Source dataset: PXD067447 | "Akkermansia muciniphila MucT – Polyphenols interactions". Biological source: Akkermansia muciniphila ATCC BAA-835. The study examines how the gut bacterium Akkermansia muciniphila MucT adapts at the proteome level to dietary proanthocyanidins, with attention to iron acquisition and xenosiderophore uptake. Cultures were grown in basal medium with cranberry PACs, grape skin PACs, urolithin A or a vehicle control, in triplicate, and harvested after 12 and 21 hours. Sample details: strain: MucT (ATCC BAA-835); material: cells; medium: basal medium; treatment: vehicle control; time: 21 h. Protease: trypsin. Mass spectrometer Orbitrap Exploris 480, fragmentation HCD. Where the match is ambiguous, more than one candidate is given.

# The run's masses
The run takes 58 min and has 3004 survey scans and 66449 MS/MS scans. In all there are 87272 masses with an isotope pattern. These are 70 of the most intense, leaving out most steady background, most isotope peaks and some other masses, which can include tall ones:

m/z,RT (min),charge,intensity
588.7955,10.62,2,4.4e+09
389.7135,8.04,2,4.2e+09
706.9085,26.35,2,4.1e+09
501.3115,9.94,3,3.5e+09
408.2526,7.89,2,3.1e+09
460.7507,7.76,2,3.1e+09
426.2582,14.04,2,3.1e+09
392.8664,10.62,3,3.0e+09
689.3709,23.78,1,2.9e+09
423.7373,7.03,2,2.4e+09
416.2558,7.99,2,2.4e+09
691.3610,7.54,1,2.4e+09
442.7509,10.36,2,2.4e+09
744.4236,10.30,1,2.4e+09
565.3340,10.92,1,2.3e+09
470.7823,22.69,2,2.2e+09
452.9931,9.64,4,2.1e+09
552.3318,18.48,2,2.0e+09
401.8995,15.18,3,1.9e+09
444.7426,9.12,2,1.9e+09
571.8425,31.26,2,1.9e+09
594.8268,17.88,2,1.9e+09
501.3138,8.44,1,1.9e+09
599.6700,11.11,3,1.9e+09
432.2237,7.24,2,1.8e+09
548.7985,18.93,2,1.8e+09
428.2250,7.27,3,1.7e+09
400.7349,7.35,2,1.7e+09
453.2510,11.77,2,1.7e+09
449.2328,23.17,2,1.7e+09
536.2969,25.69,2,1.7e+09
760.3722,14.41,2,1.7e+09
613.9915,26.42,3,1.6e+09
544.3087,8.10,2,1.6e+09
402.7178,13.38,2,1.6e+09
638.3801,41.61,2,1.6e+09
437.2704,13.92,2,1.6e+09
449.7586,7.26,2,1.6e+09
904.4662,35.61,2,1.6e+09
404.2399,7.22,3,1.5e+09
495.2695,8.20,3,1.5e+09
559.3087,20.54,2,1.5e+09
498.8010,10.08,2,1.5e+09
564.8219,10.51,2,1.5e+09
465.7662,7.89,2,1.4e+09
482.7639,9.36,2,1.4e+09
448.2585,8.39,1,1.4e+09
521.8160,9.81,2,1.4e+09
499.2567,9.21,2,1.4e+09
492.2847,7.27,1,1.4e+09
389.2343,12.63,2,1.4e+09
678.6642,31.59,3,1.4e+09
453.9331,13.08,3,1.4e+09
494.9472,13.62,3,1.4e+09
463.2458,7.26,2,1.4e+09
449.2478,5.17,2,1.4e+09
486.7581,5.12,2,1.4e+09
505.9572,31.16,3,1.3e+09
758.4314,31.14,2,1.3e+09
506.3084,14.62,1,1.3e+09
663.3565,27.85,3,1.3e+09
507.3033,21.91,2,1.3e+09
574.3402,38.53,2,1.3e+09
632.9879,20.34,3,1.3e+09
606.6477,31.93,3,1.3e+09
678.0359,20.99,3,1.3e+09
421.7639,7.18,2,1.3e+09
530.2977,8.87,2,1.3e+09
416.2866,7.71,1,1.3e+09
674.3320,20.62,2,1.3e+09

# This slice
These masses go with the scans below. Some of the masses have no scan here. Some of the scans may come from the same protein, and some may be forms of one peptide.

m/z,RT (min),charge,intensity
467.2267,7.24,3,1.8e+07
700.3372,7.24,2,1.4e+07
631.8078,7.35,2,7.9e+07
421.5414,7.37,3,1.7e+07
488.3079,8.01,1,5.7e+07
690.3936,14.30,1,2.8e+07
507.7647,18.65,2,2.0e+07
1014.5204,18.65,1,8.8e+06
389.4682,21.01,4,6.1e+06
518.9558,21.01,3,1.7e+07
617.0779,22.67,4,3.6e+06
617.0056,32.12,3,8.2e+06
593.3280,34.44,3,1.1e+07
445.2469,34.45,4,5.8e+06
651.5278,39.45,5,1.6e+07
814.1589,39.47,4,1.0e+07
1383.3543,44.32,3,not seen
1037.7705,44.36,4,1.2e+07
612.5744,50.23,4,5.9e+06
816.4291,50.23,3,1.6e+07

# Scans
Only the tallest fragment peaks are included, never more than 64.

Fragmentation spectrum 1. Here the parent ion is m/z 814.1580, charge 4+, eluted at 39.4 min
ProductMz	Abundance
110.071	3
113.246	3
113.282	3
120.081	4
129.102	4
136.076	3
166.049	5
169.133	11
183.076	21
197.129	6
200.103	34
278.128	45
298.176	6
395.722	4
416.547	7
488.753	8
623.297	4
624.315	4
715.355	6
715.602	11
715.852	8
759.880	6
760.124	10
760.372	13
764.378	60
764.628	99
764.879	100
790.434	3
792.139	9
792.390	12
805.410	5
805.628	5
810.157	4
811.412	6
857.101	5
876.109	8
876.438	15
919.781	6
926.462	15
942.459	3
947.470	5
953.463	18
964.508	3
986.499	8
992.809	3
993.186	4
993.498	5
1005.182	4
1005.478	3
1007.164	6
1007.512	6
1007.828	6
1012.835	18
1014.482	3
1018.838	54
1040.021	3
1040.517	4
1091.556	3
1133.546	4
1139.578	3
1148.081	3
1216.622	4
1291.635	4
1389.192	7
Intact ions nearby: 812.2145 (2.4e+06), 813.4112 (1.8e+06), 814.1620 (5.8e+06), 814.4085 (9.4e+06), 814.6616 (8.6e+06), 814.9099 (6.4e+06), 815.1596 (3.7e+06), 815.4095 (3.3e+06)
Peak assignments:
* 278.128 = y2+
* 790.434 = y6+
* 395.722 = y6++
* 488.753 = y8++
* 624.315 = y10++
* 416.547 = y10+++
* 1091.556 = y18++
* 1148.081 = y19++
* 1216.622 = y20++
* 811.412 = y20+++
* 857.101 = y21+++
* 876.109 = y22+++
* 919.781 = y23+++
* 953.463 = y24+++
* 986.499 = y25+++
* 1018.838 = y26+++
* 764.378 = y26++++
* 200.103 = b2+
* 183.076 = b2-NH3+
* 298.176 = PVT internal
* 623.297 = PVTMGH internal
* 110.071 = Imm-H
* 136.076 = Imm-Y
* 764.628 = y26++++ isotope
* 764.879 = y26++++ 2nd isotope
* 876.438 = y22+++ isotope
Rank 1: AQPVTMGHHLLAYVEMLDRDADRLKDCR
ID confidence: 90%

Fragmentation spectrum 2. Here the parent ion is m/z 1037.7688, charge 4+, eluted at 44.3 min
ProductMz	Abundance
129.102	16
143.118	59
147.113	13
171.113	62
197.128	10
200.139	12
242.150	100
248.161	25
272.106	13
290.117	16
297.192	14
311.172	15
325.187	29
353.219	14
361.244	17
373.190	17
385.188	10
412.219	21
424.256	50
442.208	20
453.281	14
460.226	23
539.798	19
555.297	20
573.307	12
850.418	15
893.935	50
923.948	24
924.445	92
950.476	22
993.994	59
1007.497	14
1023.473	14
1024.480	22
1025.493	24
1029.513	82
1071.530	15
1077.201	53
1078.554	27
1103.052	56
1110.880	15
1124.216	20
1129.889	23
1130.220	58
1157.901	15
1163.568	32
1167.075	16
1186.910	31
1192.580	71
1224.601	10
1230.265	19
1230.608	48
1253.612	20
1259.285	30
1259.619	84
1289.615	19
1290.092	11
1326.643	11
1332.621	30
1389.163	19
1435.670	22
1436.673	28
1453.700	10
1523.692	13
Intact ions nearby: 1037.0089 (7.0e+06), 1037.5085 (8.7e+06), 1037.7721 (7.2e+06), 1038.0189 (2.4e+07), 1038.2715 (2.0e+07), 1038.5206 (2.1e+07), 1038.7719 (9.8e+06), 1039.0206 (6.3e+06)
Peak assignments:
* 147.113 = y1+
* 248.161 = y2+
* 361.244 = y3+
* 539.798 = y9++
* 850.418 = y15++
* 893.935 = y16++
* 950.476 = y17++
* 993.994 = y18++
* 1029.513 = y19++
* 1103.052 = y20++
* 1167.075 = y21++
* 1332.621 = y24++
* 1389.163 = y25++
* 1077.201 = y29+++
* 1110.880 = y30+++
* 1129.889 = y31+++
* 1163.568 = y32+++
* 1192.580 = y33+++
* 1230.265 = y34+++
* 1259.285 = y35+++
* 1326.643 = y37+++
* 171.113 = b2+
* 242.150 = b3+
* 373.190 = b4+
* 460.226 = b5+
* 573.307 = b6+
* 129.102 = y1-H2O+
* 442.208 = b5-H2O+
* 555.297 = b6-H2O+
* 143.118 = a2+
* 272.106 = AMS-H2O internal
* 290.117 = AMS internal
* 325.187 = PLN internal
* 453.281 = PLNK internal
* 1130.220 = y31+++ isotope
* 1230.608 = y34+++ isotope
* 1259.619 = y35+++ isotope
Rank 1: AVAMSISTGTPLNKLSDEQFASISNAYGTDARDVFELTK
ID confidence: 99%

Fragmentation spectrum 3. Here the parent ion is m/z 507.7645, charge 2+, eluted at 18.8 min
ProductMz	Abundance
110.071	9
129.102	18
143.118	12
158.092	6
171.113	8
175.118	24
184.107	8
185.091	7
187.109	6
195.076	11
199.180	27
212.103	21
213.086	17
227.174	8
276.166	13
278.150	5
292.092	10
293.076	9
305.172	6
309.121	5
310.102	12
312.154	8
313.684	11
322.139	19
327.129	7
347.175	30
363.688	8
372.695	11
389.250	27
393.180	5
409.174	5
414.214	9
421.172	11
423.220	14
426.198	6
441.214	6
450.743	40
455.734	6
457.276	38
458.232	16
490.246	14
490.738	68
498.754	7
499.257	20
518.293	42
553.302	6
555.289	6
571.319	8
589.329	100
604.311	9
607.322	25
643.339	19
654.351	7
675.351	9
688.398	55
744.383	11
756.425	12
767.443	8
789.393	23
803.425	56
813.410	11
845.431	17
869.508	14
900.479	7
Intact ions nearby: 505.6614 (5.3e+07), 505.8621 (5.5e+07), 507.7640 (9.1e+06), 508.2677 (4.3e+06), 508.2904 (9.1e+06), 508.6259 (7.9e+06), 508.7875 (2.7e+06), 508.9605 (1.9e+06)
Peak assignments:
* 175.118 = y1+
* 276.166 = y2+
* 389.250 = y3+
* 518.293 = y4+
* 589.329 = y5+
* 688.398 = y6+
* 803.425 = y7+
* 900.479 = y8+
* 450.743 = y8++
* 212.103 = b2+
* 327.129 = b3+
* 426.198 = b4+
* 158.092 = y1-NH3+
* 571.319 = y5-H2O+
* 195.076 = b2-NH3+
* 309.121 = b3-H2O+
* 310.102 = b3-NH3+
* 409.174 = b4-NH3+
* 184.107 = a2+
* 498.754 = p-H2O++
* 143.118 = VA-CO internal
* 171.113 = VA internal
* 185.091 = PD-CO internal
* 213.086 = PD internal
* 312.154 = PDV internal
Rank 1: NPDVAELTR
ID confidence: 99%
Further peaks fit a co-eluting peptide: TKNNPVLIGEPGVGK [z=3] - y5+ 457.276, b4+ 458.232, b5+ 555.289, y7+ 643.339, b6+ 654.351, y8+ 756.425, b7+ 767.443, y9+ 869.508

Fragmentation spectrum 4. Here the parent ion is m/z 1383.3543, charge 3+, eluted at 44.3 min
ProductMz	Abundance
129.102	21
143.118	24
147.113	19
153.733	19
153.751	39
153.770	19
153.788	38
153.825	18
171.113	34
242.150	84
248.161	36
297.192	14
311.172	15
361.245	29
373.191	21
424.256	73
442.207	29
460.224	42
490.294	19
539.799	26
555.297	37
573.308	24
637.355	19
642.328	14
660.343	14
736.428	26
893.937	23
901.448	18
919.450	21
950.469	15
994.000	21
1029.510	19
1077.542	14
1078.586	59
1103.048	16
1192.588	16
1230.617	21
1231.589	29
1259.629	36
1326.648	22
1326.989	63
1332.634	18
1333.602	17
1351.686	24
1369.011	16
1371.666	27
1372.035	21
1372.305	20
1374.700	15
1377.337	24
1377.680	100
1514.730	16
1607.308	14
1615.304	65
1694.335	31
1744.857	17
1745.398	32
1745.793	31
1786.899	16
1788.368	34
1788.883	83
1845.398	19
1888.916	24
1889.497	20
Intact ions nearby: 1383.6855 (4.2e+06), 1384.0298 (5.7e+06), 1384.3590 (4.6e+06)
The same neutral mass as scan 2, in a different charge state and at about the same time. Shared peaks include that scan's y9++, y16++, y17++, y18++, y19++, y20++, y24++ and y37+++.
Peak assignments:
* 147.113 = y1+
* 248.161 = y2+
* 361.245 = y3+
* 490.294 = y4+
* 637.355 = y5+
* 736.428 = y6+
* 1078.586 = y9+
* 539.799 = y9++
* 1351.686 = y12+
* 1514.730 = y13+
* 893.937 = y16++
* 950.469 = y17++
* 994.000 = y18++
* 1029.510 = y19++
* 1103.048 = y20++
* 1231.589 = y22++
* 1332.634 = y24++
* 1615.304 = y29++
* 1694.335 = y31++
* 1744.857 = y32++
* 1788.368 = y33++
* 1326.648 = y37+++
* 171.113 = b2+
* 242.150 = b3+
* 373.191 = b4+
* 460.224 = b5+
* 573.308 = b6+
* 660.343 = b7+
* 919.450 = b10+
* 129.102 = y1-H2O+
* 442.207 = b5-H2O+
* 555.297 = b6-H2O+
* 642.328 = b7-H2O+
* 901.448 = b10-H2O+
* 143.118 = a2+
* 1377.337 = p-H2O+++
* 1377.680 = p-NH3+++
* 1326.989 = y37+++ isotope
* 1788.883 = y33++ isotope
Rank 1: AVAMSISTGTPLNKLSDEQFASISNAYGTDARDVFELTK
ID confidence: 99%

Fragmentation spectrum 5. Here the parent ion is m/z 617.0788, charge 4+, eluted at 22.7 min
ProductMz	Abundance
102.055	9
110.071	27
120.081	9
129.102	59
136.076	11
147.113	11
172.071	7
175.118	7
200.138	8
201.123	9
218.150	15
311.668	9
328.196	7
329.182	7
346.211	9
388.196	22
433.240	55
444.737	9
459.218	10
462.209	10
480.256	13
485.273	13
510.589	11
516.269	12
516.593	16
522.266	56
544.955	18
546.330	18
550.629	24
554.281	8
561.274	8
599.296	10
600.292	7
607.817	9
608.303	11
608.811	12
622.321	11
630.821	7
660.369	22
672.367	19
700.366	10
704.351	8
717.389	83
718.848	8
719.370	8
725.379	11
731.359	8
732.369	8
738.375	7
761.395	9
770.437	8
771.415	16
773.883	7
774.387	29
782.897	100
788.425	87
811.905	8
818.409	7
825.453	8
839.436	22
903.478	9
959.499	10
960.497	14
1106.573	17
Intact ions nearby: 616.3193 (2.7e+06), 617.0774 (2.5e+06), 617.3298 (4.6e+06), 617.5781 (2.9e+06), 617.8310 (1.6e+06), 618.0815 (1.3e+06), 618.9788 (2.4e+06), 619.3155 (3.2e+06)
Peak assignments: -
Rank 1: no confident match

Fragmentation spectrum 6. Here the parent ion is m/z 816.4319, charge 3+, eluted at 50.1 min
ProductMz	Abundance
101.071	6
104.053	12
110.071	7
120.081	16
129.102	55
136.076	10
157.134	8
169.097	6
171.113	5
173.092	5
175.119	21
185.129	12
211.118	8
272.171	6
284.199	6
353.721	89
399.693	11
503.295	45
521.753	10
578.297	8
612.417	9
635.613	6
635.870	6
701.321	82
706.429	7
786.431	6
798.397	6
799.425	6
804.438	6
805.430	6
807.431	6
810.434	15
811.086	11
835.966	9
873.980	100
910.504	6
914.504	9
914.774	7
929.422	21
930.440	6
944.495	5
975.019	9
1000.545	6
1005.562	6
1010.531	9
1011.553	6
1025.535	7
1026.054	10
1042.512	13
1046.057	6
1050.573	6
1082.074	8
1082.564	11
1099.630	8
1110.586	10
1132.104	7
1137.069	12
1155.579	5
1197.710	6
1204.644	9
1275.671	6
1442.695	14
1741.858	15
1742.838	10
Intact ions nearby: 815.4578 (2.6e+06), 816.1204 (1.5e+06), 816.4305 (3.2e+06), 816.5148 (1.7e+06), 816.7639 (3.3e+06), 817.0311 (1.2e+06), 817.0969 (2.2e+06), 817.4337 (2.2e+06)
Peak assignments:
* 175.119 = y1+
* 706.429 = y5+
* 353.721 = y5++
* 503.295 = y8++
* 873.980 = y15++
* 975.019 = y17++
* 1010.531 = y18++
* 1046.057 = y19++
* 1110.586 = y20++
* 701.321 = b7+
* 399.693 = b8++
* 929.422 = b9+
* 1042.512 = b10+
* 521.753 = b10++
* 1155.579 = b11+
* 578.297 = b11++
* 1442.695 = b14+
* 1741.858 = b17+
* 1137.069 = b21++
* 804.438 = y6-NH3+
* 1204.644 = y10-NH3+
* 1275.671 = y11-NH3+
* 211.118 = b2-NH3+
* 810.434 = p-H2O+++
* 157.134 = LA-CO internal
* 173.092 = AT internal
* 185.129 = LA internal
* 104.053 = Imm-M
* 136.076 = Imm-Y
Rank 1: AREAASDPMLLATDLADYLVRR
ID confidence: 99%

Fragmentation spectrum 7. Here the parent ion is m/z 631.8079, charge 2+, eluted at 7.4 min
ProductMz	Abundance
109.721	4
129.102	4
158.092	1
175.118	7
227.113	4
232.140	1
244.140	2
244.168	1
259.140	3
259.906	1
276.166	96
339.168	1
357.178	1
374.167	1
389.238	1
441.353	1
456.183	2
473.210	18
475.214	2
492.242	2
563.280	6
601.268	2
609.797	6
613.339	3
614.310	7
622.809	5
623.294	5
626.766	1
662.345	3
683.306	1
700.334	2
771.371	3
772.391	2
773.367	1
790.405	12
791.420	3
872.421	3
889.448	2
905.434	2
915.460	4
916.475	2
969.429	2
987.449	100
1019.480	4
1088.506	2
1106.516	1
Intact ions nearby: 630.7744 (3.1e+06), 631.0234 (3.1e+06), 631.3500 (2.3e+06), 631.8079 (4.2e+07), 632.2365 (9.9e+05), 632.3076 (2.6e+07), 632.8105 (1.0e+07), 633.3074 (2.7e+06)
Peak assignments:
* 175.118 = y1+
* 276.166 = y2+
* 492.242 = y4+
* 563.280 = y5+
* 662.345 = y6+
* 790.405 = y7+
* 905.434 = y8+
* 1019.480 = y9+
* 244.140 = b2+
* 473.210 = b4+
* 601.268 = b5+
* 700.334 = b6+
* 771.371 = b7+
* 872.421 = b8+
* 987.449 = b9+
* 1088.506 = b10+
* 158.092 = y1-NH3+
* 259.140 = y2-NH3+
* 374.167 = y3-NH3+
* 475.214 = y4-NH3+
* 772.391 = y7-H2O+
* 227.113 = b2-NH3+
* 456.183 = b4-NH3+
* 683.306 = b6-NH3+
* 969.429 = b9-H2O+
* 622.809 = p-H2O++
* 623.294 = p-NH3++
Rank 1: SRNDQVATDTR
ID confidence: 99%

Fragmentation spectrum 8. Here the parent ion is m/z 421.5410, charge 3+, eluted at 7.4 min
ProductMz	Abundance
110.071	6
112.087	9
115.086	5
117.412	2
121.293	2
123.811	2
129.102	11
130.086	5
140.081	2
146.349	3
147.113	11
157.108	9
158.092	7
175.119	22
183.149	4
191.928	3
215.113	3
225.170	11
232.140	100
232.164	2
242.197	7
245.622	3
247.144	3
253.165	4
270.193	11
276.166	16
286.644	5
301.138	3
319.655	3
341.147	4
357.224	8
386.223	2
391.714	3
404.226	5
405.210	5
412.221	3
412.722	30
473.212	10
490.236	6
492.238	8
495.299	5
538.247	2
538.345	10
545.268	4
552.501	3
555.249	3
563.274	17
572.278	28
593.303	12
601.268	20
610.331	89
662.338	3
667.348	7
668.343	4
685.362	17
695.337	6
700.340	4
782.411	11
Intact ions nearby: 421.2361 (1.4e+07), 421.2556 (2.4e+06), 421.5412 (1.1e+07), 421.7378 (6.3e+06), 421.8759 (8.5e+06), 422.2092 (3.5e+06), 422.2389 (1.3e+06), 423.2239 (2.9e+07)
The same neutral mass as scan 7, at another charge and at about the same time. Shared peaks include that scan's b4+, b5+, b6+, y1+, y2+, y4+, y5+ and y6+.
Peak assignments:
* 175.119 = y1+
* 276.166 = y2+
* 492.238 = y4+
* 563.274 = y5+
* 662.338 = y6+
* 473.212 = b4+
* 601.268 = b5+
* 301.138 = b5++
* 700.340 = b6+
* 157.108 = y1-H2O+
* 158.092 = y1-NH3+
* 545.268 = y5-H2O+
* 112.087 = Imm-R-NH3
Rank 1: SRNDQVATDTR
ID confidence: 99%
Further peaks fit a co-eluting peptide: RIPQDGR [z=2] - y2+ 232.140, b2+ 270.193, y5+ 572.278, b5+ 610.331, b6+ 667.348, y6+ 685.362

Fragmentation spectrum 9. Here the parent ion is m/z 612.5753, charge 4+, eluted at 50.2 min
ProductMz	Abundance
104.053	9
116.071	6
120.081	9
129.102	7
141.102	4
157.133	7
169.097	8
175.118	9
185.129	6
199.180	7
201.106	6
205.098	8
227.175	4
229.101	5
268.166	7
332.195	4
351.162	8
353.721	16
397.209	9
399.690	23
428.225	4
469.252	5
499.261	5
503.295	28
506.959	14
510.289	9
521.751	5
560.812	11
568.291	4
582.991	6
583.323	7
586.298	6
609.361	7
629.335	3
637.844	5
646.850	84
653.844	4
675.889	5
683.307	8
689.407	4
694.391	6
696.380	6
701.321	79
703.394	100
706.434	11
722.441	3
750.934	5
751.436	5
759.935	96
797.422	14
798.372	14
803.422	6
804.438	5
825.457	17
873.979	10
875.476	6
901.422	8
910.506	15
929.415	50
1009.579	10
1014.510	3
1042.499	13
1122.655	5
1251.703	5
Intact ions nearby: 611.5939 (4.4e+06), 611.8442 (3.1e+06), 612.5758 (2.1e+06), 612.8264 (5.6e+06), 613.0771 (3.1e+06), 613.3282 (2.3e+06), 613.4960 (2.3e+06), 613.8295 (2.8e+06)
The same neutral mass as scan 6, at another charge and at about the same time. The peaks in common include that scan's b9+, b10+, b10++, y1+, y5+, y5++, y8++ and y15++.
Peak assignments:
* 175.118 = y1+
* 706.434 = y5+
* 353.721 = y5++
* 503.295 = y8++
* 560.812 = y9++
* 646.850 = y11++
* 703.394 = y12++
* 759.935 = y13++
* 506.959 = y13+++
* 825.457 = y14++
* 873.979 = y15++
* 582.991 = y15+++
* 428.225 = b4+
* 499.261 = b5+
* 586.298 = b6+
* 701.321 = b7+
* 351.162 = b7++
* 798.372 = b8+
* 399.690 = b8++
* 929.415 = b9+
* 1042.499 = b10+
* 521.751 = b10++
* 689.407 = y5-NH3+
* 804.438 = y6-NH3+
* 875.476 = y7-NH3+
* 637.844 = y11-H2O++
* 694.391 = y12-H2O++
* 750.934 = y13-H2O++
* 568.291 = b6-H2O+
* 683.307 = b7-H2O+
* 901.422 = a9+
* 1014.510 = a10+
* 157.133 = LA-CO internal
* 185.129 = LA internal
* 199.180 = LL-CO internal
* 201.106 = PM-CO internal
* 227.175 = LL internal
* 229.101 = PM internal
* 104.053 = Imm-M
* 583.323 = y15+++ isotope
* 751.436 = y13-H2O++ isotope
Rank 1: AREAASDPMLLATDLADYLVRR
ID confidence: 99%
Further peaks fit a co-eluting peptide: FGIPAVELVLTNLHAGGK [z=3] - b2+ 205.098, y4+ 332.195, y5+ 469.252, y7+ 696.380, y8+ 797.422, y9+ 910.506, y10+ 1009.579, y11+ 1122.655, y12+ 1251.703

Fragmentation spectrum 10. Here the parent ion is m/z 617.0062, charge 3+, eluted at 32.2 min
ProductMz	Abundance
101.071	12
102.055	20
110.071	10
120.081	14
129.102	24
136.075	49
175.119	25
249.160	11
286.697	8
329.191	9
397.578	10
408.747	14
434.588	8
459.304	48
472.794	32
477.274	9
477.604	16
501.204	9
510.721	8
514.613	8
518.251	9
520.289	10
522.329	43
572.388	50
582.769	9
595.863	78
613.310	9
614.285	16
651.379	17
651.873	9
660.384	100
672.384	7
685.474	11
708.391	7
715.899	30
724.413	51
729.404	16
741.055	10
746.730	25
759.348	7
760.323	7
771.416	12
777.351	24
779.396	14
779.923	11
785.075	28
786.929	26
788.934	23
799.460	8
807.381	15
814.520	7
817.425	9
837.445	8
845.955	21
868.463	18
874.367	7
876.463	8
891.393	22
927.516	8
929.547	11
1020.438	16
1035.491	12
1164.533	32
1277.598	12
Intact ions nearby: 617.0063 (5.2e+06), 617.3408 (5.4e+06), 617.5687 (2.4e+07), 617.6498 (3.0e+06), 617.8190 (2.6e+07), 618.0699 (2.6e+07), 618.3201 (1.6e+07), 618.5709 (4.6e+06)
Peak assignments:
* 175.119 = y1+
* 459.304 = y4+
* 572.388 = y5+
* 286.697 = y5++
* 685.474 = y6+
* 814.520 = y7+
* 929.547 = y8+
* 786.929 = y13++
* 868.463 = y14++
* 807.381 = b6+
* 1035.491 = b8+
* 518.251 = b8++
* 1164.533 = b9+
* 582.769 = b9++
* 249.160 = a2+
* 102.055 = Imm-E
* 136.075 = Imm-Y
Rank 1: LYC(+71.04)RAEIDEILGKVR
ID confidence: 70%

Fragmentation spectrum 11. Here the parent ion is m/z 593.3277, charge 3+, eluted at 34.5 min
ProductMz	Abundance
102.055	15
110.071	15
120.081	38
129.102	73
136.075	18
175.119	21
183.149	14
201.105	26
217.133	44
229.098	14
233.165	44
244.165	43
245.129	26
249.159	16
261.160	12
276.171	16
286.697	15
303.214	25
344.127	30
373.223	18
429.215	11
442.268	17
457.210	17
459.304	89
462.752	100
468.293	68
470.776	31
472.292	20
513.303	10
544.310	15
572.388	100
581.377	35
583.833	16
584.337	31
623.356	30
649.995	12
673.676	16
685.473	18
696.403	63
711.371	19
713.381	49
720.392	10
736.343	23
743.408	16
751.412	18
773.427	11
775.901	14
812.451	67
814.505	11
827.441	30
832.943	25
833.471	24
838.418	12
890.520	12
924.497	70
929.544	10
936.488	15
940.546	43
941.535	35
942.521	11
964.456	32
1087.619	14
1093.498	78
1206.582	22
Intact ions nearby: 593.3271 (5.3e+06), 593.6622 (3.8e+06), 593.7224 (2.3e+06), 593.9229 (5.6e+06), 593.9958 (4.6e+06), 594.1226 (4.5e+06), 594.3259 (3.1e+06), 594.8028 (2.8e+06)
Peak assignments:
* 175.119 = y1+
* 459.304 = y4+
* 572.388 = y5+
* 286.697 = y5++
* 685.473 = y6+
* 929.544 = y8+
* 751.412 = y13++
* 832.943 = y14++
* 736.343 = b6+
* 964.456 = b8+
* 1093.498 = b9+
* 1206.582 = b10+
* 513.303 = y9-NH3++
* 249.159 = a2+
* 102.055 = Imm-E
* 136.075 = Imm-Y
Rank 1: LYCRAEIDEILGKVR
ID confidence: 99%
Further peaks fit a co-eluting peptide: FLPMDLPPVR [z=2] - b2+ 261.160, y4+ 468.293, y5+ 581.377, y6+ 696.403, y7+ 827.441, y8+ 924.497

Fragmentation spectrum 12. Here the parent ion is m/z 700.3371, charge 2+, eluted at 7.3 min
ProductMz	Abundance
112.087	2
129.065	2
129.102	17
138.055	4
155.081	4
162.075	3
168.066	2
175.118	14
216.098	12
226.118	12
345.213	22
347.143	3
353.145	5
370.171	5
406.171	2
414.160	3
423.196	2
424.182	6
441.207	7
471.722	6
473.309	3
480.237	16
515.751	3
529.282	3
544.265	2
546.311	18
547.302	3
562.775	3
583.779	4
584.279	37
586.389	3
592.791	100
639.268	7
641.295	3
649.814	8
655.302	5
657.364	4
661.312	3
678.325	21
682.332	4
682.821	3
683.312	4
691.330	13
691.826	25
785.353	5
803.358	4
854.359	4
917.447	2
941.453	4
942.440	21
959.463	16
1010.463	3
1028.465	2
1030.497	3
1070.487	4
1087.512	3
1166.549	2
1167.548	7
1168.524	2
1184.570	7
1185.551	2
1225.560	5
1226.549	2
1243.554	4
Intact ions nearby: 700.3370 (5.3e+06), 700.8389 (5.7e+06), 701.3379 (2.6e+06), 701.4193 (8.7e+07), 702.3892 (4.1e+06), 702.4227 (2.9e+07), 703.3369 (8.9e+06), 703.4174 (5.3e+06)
Peak assignments:
* 175.118 = y1+
* 546.311 = y4+
* 959.463 = y8+
* 480.237 = y8++
* 1030.497 = y9+
* 515.751 = y9++
* 1087.512 = y10+
* 544.265 = y10++
* 1184.570 = y11+
* 592.791 = y11++
* 649.814 = y12++
* 216.098 = b2+
* 370.171 = b4+
* 441.207 = b5+
* 854.359 = b9+
* 1225.560 = b12+
* 529.282 = y4-NH3+
* 941.453 = y8-H2O+
* 942.440 = y8-NH3+
* 471.722 = y8-NH3++
* 1070.487 = y10-NH3+
* 1166.549 = y11-H2O+
* 1167.548 = y11-NH3+
* 583.779 = y11-H2O++
* 584.279 = y11-NH3++
* 641.295 = y12-NH3++
* 353.145 = b4-NH3+
* 423.196 = b5-H2O+
* 424.182 = b5-NH3+
* 691.330 = p-H2O++
* 691.826 = p-NH3++
* 129.065 = GA internal
* 155.081 = PG internal
* 226.118 = PGA internal
* 414.160 = PNSD internal
* 112.087 = Imm-R-NH3
Rank 1: TNPGAPNSDNTRR
ID confidence: 99%

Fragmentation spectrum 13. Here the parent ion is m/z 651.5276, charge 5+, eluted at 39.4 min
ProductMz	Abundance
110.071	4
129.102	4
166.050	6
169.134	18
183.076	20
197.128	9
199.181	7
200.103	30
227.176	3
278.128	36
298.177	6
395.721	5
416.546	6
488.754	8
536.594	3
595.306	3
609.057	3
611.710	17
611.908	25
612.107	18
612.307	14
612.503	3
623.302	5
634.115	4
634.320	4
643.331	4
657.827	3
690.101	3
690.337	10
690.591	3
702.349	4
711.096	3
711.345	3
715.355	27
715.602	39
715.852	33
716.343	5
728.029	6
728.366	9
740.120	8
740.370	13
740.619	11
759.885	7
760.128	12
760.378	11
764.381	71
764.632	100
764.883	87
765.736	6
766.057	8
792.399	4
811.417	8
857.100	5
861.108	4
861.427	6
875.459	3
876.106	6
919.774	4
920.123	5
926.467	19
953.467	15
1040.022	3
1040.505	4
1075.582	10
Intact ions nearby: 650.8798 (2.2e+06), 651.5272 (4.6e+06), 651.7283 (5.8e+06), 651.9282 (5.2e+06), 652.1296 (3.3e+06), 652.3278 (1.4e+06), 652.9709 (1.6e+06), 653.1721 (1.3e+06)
The same neutral mass as scan 1, at another charge and at about the same time. Recurring here: scan 1's y6++, y8++, y10+++, y20+++, y21+++, y22+++, y23+++ and y24+++.
Peak assignments:
* 278.128 = y2+
* 395.721 = y6++
* 488.754 = y8++
* 416.546 = y10+++
* 612.307 = y15+++
* 690.337 = y17+++
* 728.029 = y18+++
* 765.736 = y19+++
* 811.417 = y20+++
* 857.100 = y21+++
* 876.106 = y22+++
* 919.774 = y23+++
* 953.467 = y24+++
* 611.710 = y26^5
* 200.103 = b2+
* 183.076 = b2-NH3+
* 298.177 = PVT internal
* 623.302 = PVTMGH internal
* 110.071 = Imm-H
* 611.908 = y26^5 isotope
* 612.107 = y26^5 2nd isotope
* 728.366 = y18+++ isotope
Rank 1: AQPVTMGHHLLAYVEMLDRDADRLKDCR
ID confidence: 98%

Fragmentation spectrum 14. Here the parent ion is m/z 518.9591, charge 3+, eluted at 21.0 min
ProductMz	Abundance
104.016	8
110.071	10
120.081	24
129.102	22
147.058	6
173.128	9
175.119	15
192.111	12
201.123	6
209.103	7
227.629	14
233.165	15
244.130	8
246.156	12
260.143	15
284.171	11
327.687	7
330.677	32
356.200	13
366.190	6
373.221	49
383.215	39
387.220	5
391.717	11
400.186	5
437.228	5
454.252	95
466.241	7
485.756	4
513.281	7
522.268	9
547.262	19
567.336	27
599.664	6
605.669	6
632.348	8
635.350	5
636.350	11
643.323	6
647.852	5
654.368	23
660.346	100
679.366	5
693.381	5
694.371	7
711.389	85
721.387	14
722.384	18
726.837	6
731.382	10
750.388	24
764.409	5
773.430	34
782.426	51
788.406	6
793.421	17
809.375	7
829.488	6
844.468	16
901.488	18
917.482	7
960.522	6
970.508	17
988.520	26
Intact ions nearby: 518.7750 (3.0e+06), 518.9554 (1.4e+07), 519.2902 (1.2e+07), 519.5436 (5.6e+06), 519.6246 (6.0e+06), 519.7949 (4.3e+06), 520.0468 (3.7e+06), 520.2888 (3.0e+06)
Peak assignments:
* 175.119 = y1+
* 246.156 = y2+
* 383.215 = y3+
* 192.111 = y3++
* 454.252 = y4+
* 227.629 = y4++
* 567.336 = y5+
* 284.171 = y5++
* 654.368 = y6+
* 327.687 = y6++
* 711.389 = y7+
* 356.200 = y7++
* 782.426 = y8+
* 391.717 = y8++
* 647.852 = y12++
* 721.387 = y13++
* 660.346 = b5+
* 330.677 = b5++
* 773.430 = b6+
* 387.220 = b6++
* 844.468 = b7+
* 901.488 = b8+
* 988.520 = b9+
* 366.190 = y3-NH3+
* 437.228 = y4-NH3+
* 693.381 = y7-H2O+
* 764.409 = y8-H2O+
* 643.323 = b5-NH3+
* 970.508 = b9-H2O+
* 485.756 = b9-H2O++
* 233.165 = a2+
* 632.348 = a5+
* 960.522 = a9+
* 513.281 = p-NH3+++
* 173.128 = SI-CO internal
* 201.123 = SI internal
* 209.103 = AH internal
* 547.262 = FRQD internal
* 110.071 = Imm-H
* 120.081 = Imm-F
Rank 1: LFRQDIAGSIAHAR
ID confidence: 90%

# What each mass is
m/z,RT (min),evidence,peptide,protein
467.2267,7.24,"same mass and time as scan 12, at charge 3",TNPGAPNSDNTRR,argH
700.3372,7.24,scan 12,TNPGAPNSDNTRR,argH
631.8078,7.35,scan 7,SRNDQVATDTR,argH
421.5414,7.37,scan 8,SRNDQVATDTR,argH
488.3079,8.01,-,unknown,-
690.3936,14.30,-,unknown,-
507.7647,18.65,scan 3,NPDVAELTR,argH
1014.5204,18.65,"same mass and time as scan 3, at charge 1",NPDVAELTR,argH
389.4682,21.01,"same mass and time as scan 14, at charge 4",LFRQDIAGSIAHAR,argH
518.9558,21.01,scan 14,LFRQDIAGSIAHAR,argH
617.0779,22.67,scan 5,unknown,-
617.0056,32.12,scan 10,LYC(+71.04)RAEIDEILGKVR (uncertain),"argH, if the peptide is right"
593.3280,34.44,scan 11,LYCRAEIDEILGKVR,argH
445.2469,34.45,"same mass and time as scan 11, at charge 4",LYCRAEIDEILGKVR,argH
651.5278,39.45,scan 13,AQPVTMGHHLLAYVEMLDRDADRLKDCR,argH
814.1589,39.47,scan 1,AQPVTMGHHLLAYVEMLDRDADRLKDCR,argH
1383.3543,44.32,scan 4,AVAMSISTGTPLNKLSDEQFASISNAYGTDARDVFELTK,argH
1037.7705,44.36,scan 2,AVAMSISTGTPLNKLSDEQFASISNAYGTDARDVFELTK,argH
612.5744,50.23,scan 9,AREAASDPMLLATDLADYLVRR,argH
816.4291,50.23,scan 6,AREAASDPMLLATDLADYLVRR,argH

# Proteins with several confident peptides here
- Scans 1, 2, 3, 4, 6, 7, 8, 9, 11, 12, 13 and 14: 8 peptides of Argininosuccinate lyase (argH, B2UQD9). These scans cover residues 30-43, 108-133, 160-187, 285-293, 356-377, 391-429 and 435-447 of its 458 residues. Scan 10 may belong here too.